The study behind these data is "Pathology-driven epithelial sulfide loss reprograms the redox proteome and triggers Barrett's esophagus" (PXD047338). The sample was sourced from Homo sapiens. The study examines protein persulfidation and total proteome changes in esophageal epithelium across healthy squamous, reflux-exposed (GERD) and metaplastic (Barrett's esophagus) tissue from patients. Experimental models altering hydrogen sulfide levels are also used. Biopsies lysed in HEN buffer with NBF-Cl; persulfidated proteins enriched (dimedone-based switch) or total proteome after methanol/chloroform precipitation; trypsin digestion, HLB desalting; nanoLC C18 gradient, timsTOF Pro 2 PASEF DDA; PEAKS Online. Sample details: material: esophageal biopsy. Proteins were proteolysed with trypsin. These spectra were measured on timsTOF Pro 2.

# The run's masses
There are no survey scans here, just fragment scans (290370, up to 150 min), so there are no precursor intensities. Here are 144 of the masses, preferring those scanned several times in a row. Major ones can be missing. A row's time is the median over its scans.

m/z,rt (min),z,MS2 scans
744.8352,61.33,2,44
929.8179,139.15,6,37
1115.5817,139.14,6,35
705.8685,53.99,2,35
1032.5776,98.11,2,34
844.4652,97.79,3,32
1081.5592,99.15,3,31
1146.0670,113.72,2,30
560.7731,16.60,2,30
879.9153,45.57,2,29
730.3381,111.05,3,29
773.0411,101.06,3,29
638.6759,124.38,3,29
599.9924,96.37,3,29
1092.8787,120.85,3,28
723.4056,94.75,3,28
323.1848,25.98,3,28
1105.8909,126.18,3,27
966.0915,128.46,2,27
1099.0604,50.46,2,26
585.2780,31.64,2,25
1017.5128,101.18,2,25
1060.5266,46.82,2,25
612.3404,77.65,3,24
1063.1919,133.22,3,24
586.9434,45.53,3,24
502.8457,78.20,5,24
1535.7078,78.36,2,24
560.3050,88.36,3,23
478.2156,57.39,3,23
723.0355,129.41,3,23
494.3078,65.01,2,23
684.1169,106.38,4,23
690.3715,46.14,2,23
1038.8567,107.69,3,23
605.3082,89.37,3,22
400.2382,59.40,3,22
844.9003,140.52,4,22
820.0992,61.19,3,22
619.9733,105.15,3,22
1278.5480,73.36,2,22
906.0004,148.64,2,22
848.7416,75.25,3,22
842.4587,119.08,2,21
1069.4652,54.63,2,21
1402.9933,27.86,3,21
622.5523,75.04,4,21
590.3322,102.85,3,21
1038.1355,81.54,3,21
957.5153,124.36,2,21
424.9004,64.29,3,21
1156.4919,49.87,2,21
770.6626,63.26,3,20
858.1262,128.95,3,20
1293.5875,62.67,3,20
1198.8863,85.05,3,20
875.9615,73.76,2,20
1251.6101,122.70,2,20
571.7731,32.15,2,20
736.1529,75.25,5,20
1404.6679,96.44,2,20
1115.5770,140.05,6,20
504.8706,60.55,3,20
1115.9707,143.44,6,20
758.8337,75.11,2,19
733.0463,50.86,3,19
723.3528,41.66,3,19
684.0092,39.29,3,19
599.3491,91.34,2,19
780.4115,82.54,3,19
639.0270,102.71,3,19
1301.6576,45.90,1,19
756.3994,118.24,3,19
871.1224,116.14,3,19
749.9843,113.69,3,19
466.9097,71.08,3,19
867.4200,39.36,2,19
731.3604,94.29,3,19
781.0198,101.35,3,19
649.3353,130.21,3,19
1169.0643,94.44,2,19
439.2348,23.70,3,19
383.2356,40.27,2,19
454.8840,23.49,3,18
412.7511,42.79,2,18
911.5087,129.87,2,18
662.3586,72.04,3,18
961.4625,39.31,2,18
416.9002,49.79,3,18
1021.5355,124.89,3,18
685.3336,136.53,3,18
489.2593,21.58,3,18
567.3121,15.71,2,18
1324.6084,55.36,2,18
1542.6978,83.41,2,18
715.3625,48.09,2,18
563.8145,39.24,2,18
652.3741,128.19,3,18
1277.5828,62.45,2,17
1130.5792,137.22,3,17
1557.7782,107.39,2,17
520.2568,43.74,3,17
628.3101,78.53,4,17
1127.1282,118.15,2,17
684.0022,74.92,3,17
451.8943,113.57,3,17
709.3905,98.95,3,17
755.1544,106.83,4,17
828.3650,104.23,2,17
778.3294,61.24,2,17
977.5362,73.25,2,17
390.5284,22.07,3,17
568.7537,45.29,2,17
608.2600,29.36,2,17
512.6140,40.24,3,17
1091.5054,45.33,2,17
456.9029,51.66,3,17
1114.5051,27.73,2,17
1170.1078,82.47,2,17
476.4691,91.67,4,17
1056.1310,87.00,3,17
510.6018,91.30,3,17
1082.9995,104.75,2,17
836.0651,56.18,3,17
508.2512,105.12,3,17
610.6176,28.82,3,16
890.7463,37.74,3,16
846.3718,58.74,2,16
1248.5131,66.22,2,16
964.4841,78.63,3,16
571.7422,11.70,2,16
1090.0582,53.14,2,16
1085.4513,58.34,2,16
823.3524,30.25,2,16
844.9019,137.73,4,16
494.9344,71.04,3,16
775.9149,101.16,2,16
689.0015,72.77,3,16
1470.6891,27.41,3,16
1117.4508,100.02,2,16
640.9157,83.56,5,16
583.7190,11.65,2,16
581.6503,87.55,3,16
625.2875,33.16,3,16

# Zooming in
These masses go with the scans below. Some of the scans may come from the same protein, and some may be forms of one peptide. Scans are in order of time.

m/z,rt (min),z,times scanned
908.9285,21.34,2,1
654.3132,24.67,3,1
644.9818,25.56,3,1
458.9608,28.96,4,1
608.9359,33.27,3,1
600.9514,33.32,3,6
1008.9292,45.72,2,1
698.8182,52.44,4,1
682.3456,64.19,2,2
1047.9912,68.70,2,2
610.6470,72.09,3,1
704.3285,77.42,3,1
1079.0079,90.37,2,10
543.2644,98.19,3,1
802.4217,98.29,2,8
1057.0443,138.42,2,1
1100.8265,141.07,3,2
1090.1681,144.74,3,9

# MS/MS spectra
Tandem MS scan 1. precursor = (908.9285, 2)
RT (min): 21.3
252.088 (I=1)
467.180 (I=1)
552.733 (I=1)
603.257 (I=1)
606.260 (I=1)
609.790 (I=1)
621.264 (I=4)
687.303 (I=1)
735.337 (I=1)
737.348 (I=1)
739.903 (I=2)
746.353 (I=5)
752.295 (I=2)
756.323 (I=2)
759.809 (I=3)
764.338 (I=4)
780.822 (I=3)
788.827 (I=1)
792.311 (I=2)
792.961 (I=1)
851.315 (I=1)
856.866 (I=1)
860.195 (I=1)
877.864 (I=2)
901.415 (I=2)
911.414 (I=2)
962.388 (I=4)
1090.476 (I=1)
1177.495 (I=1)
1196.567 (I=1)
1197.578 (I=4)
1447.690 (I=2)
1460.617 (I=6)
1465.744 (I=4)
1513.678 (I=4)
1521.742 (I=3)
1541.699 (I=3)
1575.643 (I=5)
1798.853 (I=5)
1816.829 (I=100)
Rank 1: IKDPDASKPEDW[+15.9949]DER 0.40
Protein: Calreticulin (CALR, P27797), if the peptide is right
Peaks accounted for:
1816.829	precursor
1460.617	y12
1575.643	y13
962.388	y7
1513.678	b13
621.264	y4
603.257	y4-H2O
1196.567	b11
1090.476	y8
1177.495	y9

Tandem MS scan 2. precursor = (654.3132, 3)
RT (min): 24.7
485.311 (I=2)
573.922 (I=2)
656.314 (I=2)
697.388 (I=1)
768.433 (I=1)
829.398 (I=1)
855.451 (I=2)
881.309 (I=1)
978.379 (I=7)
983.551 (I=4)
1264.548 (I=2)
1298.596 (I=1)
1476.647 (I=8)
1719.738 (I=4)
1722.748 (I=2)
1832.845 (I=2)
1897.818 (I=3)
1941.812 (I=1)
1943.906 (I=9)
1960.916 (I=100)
Rank 1: KIKDPDASKPEDW[+31.9898]DER 0.80
Protein: Calreticulin (CALR, P27797), if the peptide is right
Peaks accounted for:
1476.647	y12
978.379	y7
983.551	b9
1719.738	y14
573.922	y14+++
1832.845	y15
1264.548	y10
485.311	b4
855.451	b8
829.398	b14++
768.433	b7
697.388	b6

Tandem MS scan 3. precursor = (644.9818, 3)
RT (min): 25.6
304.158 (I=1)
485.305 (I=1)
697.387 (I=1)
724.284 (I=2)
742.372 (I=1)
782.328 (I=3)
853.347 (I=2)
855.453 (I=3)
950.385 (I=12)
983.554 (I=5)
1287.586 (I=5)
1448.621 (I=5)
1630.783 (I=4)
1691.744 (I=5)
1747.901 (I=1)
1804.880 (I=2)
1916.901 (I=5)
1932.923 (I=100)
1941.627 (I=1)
Rank 1: KIKDPDASKPEDW[+3.9949]DER 0.85
Protein: Calreticulin (CALR, P27797)
Peaks accounted for:
1932.923	precursor
950.385	y7
1691.744	y14
983.554	b9
1448.621	y12
855.453	b8
782.328	y13++
724.284	y5
304.158	y2
485.305	b4
697.387	b6

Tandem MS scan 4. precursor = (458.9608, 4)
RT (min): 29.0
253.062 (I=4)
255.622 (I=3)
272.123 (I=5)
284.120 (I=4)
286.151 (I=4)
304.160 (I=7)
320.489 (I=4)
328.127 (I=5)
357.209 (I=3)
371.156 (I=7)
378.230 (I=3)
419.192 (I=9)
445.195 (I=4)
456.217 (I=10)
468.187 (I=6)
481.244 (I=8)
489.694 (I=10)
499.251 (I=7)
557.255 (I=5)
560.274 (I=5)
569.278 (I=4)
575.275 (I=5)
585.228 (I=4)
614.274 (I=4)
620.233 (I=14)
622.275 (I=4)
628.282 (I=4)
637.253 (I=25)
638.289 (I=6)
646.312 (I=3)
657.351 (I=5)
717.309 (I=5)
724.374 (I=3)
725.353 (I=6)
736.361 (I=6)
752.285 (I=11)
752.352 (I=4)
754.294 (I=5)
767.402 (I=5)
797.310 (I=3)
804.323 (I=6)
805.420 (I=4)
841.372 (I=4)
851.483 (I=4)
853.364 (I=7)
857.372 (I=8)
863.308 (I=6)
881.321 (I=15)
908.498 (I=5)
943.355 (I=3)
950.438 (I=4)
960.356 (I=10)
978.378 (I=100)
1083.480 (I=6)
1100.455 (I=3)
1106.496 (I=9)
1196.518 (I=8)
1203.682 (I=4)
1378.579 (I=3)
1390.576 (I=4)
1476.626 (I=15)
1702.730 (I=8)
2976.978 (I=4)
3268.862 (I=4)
Rank 1: IKDPDASKPEDW[+31.9898]DER 0.90
Protein: Calreticulin (CALR, P27797)
Peaks accounted for:
978.378	y7
637.253	y4
881.321	y6
1476.626	y12
620.233	y4-NH3
752.285	y5
489.694	y7++
960.356	y7-H2O
1106.496	y8
419.192	y3
1702.730	y14-NH3
304.160	y2
371.156	int(PDAS)
499.251	int(PDASK)
863.308	y6-H2O
286.151	y2-H2O
357.209	b3

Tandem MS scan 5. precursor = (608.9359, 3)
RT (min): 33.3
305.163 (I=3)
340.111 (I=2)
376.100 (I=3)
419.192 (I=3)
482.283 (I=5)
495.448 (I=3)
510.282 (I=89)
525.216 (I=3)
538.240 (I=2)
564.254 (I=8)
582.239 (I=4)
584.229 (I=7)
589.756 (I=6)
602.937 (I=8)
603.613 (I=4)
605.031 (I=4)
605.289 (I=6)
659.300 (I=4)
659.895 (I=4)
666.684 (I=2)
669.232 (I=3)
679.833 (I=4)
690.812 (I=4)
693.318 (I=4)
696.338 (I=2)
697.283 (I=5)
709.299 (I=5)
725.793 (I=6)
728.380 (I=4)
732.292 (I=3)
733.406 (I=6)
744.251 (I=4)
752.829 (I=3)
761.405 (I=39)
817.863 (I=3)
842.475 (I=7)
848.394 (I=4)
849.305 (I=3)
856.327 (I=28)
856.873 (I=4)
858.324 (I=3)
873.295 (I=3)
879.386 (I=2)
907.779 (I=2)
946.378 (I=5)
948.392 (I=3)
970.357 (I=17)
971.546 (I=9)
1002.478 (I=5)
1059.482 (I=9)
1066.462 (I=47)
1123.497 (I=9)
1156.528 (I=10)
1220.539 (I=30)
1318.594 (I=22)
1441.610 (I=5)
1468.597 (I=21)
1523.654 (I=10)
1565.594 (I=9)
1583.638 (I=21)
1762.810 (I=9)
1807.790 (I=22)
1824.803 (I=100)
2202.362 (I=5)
Against scan 4, this peptide measures about 8.03 Da lighter. Recurring here: scan 4's y3. Shifted by that mass: that scan's y5 to 744.251, y6 to 873.295, y7 to 970.357, y12 to 1468.597.
Rank 1: IKDPDASKPEDWDER with an aluminium ion in place of three protons (+23.958 Da); the site is not settled 0.90
Protein: Calreticulin (CALR, P27797)
Peaks accounted for:
1824.803	precursor
1220.539	b11
1583.638	y13
1468.597	y12
970.357	y7
1565.594	y13-H2O
602.937	precursor-H2O+++
584.229	y9-H2O++
725.793	y12-H2O++
744.251	y5
419.192	y3
873.295	y6

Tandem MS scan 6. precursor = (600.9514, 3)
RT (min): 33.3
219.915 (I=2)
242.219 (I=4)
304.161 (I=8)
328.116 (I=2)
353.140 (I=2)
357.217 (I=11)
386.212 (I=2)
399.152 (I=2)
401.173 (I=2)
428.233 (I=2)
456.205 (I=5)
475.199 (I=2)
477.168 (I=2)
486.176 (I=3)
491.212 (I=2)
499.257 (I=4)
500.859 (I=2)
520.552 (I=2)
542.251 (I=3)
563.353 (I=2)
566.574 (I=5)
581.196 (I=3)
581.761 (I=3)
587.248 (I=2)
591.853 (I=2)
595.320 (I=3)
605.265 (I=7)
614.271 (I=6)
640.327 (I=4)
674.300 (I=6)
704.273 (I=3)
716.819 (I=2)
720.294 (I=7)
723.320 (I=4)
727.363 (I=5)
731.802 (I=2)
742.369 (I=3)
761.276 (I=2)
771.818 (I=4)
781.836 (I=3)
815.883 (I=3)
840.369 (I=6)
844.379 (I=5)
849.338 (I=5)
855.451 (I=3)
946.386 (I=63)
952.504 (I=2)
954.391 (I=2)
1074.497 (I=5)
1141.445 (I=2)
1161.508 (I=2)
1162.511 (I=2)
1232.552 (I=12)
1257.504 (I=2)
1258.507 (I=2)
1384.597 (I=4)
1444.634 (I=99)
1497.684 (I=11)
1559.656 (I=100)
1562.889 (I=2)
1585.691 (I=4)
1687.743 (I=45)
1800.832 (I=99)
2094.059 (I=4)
Relative to scan 5, this peptide measures about 23.95 Da lighter. Moved by the same mass: scan 5's y5 to 720.294, y6 to 849.338, y7 to 946.386, y12 to 1444.634, y13 to 1559.656.
Rank 1: IKDPDASKPEDWDER 0.99
Protein: Calreticulin (CALR, P27797)
Peaks accounted for:
1559.656	y13
1444.634	y12
1800.832	precursor
946.386	y7
1687.743	y14
1232.552	y10
1497.684	b13
357.217	b3
304.161	y2
605.265	y4
720.294	y5
674.300	y11++
727.363	b7
1074.497	y8
849.338	y6
456.205	int(KDPD)
844.379	y14++
771.818	y13-NH3++
640.327	b6
855.451	b8
401.173	y3-H2O
428.233	b8++
399.152	int(DPDA)
587.248	y4-H2O
1162.511	y9 M+1
952.504	b9
1161.508	y9
328.116	int(DPD)

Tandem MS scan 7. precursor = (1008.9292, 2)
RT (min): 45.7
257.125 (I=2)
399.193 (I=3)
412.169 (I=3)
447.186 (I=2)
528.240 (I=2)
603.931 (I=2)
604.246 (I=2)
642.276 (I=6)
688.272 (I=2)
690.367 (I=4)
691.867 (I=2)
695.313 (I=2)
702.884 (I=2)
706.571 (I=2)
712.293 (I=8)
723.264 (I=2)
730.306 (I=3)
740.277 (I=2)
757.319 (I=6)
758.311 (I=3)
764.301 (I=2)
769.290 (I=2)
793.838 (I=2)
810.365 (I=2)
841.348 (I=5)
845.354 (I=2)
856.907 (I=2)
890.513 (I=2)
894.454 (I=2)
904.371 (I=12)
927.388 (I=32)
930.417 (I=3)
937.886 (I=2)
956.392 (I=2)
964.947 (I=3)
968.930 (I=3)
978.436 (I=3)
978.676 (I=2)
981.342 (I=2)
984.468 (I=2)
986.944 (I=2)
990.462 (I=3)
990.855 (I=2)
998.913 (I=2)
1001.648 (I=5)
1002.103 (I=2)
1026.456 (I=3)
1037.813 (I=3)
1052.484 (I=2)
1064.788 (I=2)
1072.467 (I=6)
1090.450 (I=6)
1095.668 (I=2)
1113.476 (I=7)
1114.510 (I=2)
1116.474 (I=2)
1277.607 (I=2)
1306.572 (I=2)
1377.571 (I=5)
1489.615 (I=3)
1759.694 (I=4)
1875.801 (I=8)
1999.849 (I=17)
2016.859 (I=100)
Rank 1: AANAAENDFSVSQAEM[+31.9898]SSR 0.85
Protein: ATP-binding cassette sub-family F member 1 (ABCF1, Q8NE71)
Peaks accounted for:
2016.859	precursor
927.388	y8
904.371	b9
712.293	y6
1113.476	y10
757.319	b8
642.276	b7
1072.467	b11-H2O
1489.615	y13
1026.456	y9
399.193	b5
257.125	b3
937.886	y17++
740.277	b8-NH3
528.240	b6
845.354	y15++

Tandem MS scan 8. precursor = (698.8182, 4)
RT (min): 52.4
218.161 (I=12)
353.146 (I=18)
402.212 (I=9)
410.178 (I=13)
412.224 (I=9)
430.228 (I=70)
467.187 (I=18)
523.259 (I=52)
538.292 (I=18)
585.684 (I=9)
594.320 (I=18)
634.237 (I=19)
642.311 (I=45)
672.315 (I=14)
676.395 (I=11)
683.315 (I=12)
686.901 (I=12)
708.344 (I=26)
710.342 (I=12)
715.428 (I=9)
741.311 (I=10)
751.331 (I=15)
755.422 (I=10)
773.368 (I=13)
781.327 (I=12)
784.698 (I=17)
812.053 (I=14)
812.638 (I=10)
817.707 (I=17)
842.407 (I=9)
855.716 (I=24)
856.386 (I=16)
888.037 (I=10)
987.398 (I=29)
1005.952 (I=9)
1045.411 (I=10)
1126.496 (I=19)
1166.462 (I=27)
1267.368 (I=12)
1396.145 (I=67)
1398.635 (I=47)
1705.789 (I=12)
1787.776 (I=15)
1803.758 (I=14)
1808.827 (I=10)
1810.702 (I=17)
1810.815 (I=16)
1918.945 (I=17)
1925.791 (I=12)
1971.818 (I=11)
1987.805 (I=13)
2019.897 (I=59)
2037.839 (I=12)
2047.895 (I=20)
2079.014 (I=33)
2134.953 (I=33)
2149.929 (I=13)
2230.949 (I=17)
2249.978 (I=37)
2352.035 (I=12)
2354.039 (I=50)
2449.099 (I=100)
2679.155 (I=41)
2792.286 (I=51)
Rank 1: no confident match

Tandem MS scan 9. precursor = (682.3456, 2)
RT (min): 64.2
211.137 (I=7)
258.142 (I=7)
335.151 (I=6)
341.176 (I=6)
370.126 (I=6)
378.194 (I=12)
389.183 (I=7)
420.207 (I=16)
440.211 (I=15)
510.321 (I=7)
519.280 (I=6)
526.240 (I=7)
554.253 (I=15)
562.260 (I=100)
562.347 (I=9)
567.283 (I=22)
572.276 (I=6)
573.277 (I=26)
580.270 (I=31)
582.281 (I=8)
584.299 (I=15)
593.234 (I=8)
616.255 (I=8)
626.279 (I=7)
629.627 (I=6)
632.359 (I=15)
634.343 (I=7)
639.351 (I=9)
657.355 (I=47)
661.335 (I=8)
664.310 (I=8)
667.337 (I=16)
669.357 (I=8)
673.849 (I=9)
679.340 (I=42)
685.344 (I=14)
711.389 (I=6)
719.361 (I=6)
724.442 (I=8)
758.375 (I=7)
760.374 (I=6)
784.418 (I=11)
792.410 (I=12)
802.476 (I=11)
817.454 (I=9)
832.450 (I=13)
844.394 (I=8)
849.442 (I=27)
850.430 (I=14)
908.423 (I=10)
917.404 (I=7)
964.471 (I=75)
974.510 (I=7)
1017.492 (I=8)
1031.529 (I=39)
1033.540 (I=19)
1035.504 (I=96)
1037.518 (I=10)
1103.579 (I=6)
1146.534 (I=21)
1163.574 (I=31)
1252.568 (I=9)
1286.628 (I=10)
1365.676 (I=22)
Rank 1: SIQADGLVW[+15.9949]GSSK 0.90
Protein: Elongation factor 1-beta (EEF1B2, P24534)
Peaks accounted for:
562.260	y5-H2O
1035.504	y10
964.471	y9
657.355	a7
679.340	y6
1163.574	y11
580.270	y5
849.442	y8
573.277	y11-H2O++
1146.534	y11-NH3
667.337	b7-H2O
554.253	b6-H2O
685.344	b7
792.410	y7
378.194	y4
784.418	b8
661.335	y6-H2O
582.281	y11++
1017.492	y10-H2O
572.276	b6

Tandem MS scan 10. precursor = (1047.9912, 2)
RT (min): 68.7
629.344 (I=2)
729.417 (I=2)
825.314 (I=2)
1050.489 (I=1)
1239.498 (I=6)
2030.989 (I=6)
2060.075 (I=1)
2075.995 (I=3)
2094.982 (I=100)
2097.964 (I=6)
Rank 1: SSILLDVKPW[+15.9949]DDETDM[+15.9949]AK 0.30; SSILLDVKP[+15.9949]WDDETDM[+15.9949]AK 0.05
Positional isomers that this scan does not fully resolve.
Protein: Elongation factor 1-beta (EEF1B2, P24534), if the peptide is right
Peaks accounted for, taking the likeliest candidate:
2094.982	precursor
1239.498	y10
825.314	y7
629.344	b6

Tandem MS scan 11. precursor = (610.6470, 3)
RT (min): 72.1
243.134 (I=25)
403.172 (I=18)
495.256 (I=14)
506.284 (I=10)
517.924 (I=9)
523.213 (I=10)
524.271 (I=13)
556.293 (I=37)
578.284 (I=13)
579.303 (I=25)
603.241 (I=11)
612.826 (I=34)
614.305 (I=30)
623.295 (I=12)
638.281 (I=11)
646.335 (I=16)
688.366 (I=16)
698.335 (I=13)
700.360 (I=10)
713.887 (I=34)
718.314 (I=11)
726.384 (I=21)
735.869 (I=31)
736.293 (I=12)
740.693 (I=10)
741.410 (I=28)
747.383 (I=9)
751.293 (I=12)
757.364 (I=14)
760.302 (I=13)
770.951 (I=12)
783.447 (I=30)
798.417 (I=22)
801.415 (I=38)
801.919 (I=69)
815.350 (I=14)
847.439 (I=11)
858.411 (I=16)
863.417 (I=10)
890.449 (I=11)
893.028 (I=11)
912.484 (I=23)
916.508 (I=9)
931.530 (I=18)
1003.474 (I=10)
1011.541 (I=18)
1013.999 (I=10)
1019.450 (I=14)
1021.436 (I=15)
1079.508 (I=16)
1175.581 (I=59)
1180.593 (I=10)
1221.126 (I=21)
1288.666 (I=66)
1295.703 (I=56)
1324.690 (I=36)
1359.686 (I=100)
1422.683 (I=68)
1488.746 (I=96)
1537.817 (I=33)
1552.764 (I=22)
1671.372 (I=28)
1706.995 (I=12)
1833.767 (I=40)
Rank 1: EVLEALGEVM[+15.9949]VSRPRE 0.90
Protein: ATP-binding cassette sub-family F member 1 (ABCF1, Q8NE71)
Peaks accounted for:
1488.746	y13
801.919	y14++ M+1
1288.666	y11
1175.581	y10
1295.703	y12-CH4SO
801.415	y14++
735.869	y13-H2O++
726.384	y6-NH3
524.271	b5-H2O
890.449	y7

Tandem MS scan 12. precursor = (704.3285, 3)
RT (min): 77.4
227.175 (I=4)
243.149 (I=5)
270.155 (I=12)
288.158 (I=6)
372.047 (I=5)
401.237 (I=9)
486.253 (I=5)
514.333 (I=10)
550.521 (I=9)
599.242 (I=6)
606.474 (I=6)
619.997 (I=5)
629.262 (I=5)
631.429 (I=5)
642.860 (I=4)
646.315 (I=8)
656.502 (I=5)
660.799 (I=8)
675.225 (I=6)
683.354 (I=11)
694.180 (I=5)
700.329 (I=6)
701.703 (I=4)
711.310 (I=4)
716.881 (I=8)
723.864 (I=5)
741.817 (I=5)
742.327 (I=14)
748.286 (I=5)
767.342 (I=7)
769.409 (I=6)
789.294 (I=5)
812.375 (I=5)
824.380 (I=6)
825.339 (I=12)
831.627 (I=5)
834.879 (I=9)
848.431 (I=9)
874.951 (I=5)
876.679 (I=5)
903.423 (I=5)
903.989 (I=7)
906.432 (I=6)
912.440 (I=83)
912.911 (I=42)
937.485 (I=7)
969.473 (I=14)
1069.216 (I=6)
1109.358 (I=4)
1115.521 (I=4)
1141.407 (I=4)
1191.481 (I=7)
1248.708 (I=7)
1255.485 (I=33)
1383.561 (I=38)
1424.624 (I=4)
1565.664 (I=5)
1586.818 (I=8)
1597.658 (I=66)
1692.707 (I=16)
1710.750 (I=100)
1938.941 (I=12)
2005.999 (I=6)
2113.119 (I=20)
Rank 1: SSILLDVKPW[+31.9898]DDETDM[+15.9949]AK 0.35
Protein: Elongation factor 1-beta (EEF1B2, P24534), if the peptide is right
Peaks accounted for:
1710.750	y14
912.440	y15++
1597.658	y13
1383.561	y11
1255.485	y10
825.339	y7
514.333	b5
401.237	b4
646.315	y16+++
1191.481	y10-CH4SO
288.158	b3
675.225	int(PW[+31.9898]DDE)
903.423	y15-H2O++
741.817	y12++
1141.407	y9-NH3
227.175	int(IL)

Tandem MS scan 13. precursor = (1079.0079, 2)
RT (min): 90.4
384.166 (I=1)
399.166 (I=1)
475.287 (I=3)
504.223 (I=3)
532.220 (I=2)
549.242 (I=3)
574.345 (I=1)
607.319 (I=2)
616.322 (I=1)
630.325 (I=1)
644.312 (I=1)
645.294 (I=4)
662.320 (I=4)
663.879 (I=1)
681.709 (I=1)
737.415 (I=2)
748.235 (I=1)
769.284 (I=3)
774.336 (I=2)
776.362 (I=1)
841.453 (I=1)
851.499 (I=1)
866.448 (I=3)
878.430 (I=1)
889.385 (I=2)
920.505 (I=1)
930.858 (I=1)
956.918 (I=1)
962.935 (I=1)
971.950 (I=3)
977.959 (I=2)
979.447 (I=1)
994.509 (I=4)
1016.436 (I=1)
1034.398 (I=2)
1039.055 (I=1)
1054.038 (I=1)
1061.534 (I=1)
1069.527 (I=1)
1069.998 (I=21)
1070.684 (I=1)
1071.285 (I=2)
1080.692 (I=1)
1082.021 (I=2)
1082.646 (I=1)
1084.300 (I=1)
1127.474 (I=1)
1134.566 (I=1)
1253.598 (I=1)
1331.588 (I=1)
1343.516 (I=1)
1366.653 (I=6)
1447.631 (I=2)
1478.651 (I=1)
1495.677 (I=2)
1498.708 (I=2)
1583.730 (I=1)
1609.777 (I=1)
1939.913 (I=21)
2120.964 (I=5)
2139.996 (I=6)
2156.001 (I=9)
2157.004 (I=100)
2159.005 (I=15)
Rank 1: not identified

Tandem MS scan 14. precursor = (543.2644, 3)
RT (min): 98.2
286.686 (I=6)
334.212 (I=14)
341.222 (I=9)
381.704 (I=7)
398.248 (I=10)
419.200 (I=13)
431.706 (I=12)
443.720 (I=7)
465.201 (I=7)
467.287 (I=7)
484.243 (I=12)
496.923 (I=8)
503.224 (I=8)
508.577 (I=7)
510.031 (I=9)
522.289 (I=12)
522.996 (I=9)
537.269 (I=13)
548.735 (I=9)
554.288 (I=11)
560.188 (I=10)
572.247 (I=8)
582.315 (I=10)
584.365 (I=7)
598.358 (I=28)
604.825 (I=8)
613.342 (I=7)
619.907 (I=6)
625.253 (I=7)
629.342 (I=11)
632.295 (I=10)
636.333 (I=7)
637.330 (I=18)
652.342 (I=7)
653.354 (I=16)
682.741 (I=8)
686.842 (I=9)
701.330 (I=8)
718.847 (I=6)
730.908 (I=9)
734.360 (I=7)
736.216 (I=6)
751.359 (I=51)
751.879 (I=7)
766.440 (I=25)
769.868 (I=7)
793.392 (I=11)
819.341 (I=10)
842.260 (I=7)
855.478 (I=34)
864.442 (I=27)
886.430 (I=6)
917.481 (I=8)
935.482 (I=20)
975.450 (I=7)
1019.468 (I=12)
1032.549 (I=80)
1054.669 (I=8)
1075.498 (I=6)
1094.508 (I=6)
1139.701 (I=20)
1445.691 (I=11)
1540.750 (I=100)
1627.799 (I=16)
Rank 1: no peptide assigned

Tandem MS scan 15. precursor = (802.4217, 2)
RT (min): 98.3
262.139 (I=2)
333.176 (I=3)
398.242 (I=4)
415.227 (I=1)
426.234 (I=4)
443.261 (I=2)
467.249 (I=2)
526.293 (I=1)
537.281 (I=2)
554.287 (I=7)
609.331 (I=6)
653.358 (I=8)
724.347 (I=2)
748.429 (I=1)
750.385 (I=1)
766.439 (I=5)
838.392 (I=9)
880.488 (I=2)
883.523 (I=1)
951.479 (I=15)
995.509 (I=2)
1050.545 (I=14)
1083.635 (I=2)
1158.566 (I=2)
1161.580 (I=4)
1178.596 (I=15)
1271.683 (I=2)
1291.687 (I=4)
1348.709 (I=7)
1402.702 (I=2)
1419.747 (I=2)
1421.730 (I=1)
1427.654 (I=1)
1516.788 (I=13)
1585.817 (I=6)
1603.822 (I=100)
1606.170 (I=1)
Rank 1: SPAGLQVLNDYLADK 0.99
Protein: Elongation factor 1-beta (EEF1B2, P24534)
Peaks accounted for:
1603.822	precursor
951.479	y8
1178.596	y10
1050.545	y9
1516.788	y14
838.392	y7
653.358	b7
554.287	b6
1348.709	y12
609.331	y5
766.439	b8
1161.580	y10-NH3
426.234	b5
398.242	a5
1291.687	y11
333.176	y3
995.509	b10
1271.683	b12
262.139	y2
1419.747	y13
880.488	b9
1158.566	b11
724.347	y6
1402.702	y13-NH3
526.293	a6
750.385	y14-NH3++
748.429	b8-H2O

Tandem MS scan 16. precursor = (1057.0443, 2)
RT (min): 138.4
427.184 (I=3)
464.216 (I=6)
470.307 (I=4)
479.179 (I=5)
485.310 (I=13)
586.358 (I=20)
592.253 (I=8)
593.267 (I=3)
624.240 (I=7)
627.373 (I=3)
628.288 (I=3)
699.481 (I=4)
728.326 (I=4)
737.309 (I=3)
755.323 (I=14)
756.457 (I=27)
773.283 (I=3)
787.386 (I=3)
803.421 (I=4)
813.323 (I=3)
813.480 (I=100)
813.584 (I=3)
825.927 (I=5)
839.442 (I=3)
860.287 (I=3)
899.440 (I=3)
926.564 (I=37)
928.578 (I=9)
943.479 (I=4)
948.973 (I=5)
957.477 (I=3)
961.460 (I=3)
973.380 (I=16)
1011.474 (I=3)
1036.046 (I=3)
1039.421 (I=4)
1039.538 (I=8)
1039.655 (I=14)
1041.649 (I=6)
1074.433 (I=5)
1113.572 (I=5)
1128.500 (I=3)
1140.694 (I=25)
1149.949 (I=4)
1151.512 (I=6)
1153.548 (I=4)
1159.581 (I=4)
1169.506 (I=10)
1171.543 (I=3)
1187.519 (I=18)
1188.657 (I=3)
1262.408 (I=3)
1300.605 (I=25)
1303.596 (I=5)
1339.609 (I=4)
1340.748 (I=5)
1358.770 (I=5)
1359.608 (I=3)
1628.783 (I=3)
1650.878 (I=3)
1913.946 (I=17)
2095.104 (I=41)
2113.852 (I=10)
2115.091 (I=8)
Rank 1: HMKTIVEM[+15.9949]ENSGLVHMLK 0.35; HMKTIVEMENSGLVHM[+15.9949]LK 0.20
Positional isomers that this scan does not fully resolve.
Protein: Cullin-3 (CUL3, Q13618), if the peptide is right
Peaks accounted for, taking the likeliest candidate:
627.373	y5
839.442	b7

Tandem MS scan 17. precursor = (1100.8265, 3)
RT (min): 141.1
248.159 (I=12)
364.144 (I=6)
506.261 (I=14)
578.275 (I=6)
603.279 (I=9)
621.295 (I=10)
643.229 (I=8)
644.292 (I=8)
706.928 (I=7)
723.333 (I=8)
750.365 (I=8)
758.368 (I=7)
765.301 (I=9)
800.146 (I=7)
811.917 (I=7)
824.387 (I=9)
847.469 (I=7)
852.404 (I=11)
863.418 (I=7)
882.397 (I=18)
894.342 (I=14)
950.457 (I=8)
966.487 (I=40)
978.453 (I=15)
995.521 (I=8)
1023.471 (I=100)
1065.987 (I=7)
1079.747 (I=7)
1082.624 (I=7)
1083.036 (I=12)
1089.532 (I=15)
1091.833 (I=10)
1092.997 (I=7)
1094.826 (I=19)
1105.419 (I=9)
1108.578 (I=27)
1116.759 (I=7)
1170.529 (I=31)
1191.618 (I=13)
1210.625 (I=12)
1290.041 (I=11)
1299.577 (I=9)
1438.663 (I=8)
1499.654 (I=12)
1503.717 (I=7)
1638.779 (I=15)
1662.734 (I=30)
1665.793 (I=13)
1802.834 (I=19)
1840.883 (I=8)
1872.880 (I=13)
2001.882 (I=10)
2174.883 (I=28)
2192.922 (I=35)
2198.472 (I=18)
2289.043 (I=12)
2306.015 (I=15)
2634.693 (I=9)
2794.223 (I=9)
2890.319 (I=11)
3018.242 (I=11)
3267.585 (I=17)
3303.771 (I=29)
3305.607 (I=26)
Rank 1: SGTIFDNFLITNDEAYAEEFGNETW[+31.9898]GVTK 0.80
Protein: Calreticulin (CALR, P27797), if the peptide is right
Peaks accounted for:
1023.471	y9
2192.922	y19
1170.529	y10
1662.734	y14
2174.883	y19-H2O
1108.578	b10
1094.826	precursor-H2O+++
882.397	b8
978.453	b9-NH3
1638.779	b15
2306.015	y20
506.261	b5
1872.880	b17
1191.618	b11-H2O
1499.654	y13
248.159	y2
852.404	y7
621.295	b6
2001.882	b18
603.279	b6-H2O
1299.577	y11
1438.663	b13

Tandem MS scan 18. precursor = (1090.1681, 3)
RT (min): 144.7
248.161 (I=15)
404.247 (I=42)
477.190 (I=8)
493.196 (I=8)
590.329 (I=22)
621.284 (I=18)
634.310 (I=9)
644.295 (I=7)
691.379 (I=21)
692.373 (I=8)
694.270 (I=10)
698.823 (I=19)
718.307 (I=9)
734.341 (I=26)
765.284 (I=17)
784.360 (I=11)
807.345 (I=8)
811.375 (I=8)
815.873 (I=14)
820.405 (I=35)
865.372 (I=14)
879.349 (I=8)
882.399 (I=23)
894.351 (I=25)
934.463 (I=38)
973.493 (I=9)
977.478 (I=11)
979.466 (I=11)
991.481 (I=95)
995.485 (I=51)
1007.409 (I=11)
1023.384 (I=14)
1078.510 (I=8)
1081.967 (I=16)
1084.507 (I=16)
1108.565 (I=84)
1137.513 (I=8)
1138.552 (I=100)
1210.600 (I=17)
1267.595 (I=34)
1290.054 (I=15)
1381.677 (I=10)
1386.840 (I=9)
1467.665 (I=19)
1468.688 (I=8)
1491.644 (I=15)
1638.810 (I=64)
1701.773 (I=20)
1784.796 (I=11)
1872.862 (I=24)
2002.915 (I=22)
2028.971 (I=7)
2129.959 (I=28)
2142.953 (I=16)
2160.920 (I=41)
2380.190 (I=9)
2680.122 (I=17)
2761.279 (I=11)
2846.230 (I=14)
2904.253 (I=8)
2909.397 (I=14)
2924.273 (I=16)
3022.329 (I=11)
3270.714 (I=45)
Rank 1: SGTIFDNFLITNDEAYAEEFGNETWGVTK 0.99
Protein: Calreticulin (CALR, P27797)
Peaks accounted for:
1138.552	y10
991.481	y9
1108.565	b10
995.485	b9
404.247	y4
2160.920	y19
934.463	y8
1267.595	y11
734.341	y13++
1872.862	b17
882.399	b8
590.329	y5
691.379	y6
1701.773	y15
1467.665	y13
698.823	y12++
621.284	b6
248.161	y2
815.873	y14++
865.372	b8-NH3
977.478	b9-H2O
1784.796	b16-NH3
718.307	b7-NH3
2904.253	b26-H2O
493.196	int(YAEE)
1137.513	y20++

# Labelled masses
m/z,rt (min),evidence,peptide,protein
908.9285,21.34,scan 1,IKDPDASKPEDW[+15.9949]DER (only a guess),"CALR, if the peptide is right"
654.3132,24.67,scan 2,KIKDPDASKPEDW[+31.9898]DER (uncertain),"CALR, if the peptide is right"
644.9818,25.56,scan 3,KIKDPDASKPEDW[+3.9949]DER,CALR
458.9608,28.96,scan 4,IKDPDASKPEDW[+31.9898]DER,CALR
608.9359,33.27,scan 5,IKDPDASKPEDWDER with an aluminium ion in place of three protons (+23.958 Da) (unlocalised),CALR
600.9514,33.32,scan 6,IKDPDASKPEDWDER,CALR
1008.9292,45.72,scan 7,AANAAENDFSVSQAEM[+31.9898]SSR,ABCF1
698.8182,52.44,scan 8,no label,-
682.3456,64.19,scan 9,SIQADGLVW[+15.9949]GSSK,EEF1B2
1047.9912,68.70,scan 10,SSILLDVKPW[+15.9949]DDETDM[+15.9949]AK (only a guess),"EEF1B2, if the peptide is right"
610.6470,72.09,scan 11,EVLEALGEVM[+15.9949]VSRPRE,ABCF1
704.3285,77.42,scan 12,SSILLDVKPW[+31.9898]DDETDM[+15.9949]AK (only a guess),"EEF1B2, if the peptide is right"
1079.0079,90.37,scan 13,no label,-
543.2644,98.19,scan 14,no label,-
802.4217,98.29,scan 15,SPAGLQVLNDYLADK,EEF1B2
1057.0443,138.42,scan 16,HMKTIVEM[+15.9949]ENSGLVHMLK (only a guess),"CUL3, if the peptide is right"
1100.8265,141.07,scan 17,SGTIFDNFLITNDEAYAEEFGNETW[+31.9898]GVTK (uncertain),"CALR, if the peptide is right"
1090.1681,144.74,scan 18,SGTIFDNFLITNDEAYAEEFGNETWGVTK,CALR

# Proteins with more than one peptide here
- Scans 3, 4, 5, 6 and 18: 3 peptides of Calreticulin (CALR, P27797). These scans cover residues 207-222 and 323-351 of its 417 residues. Scans 1, 2 and 17 may belong here too.
- Scans 7 and 11: 2 peptides of ATP-binding cassette sub-family F member 1 (ABCF1, Q8NE71). These scans cover residues 276-294 and 830-845 of its 845 residues.
- Scans 9 and 15: 2 peptides of Elongation factor 1-beta (EEF1B2, P24534). These scans cover residues 8-22 and 164-176 of its 225 residues. Scans 10 and 12 may belong here too.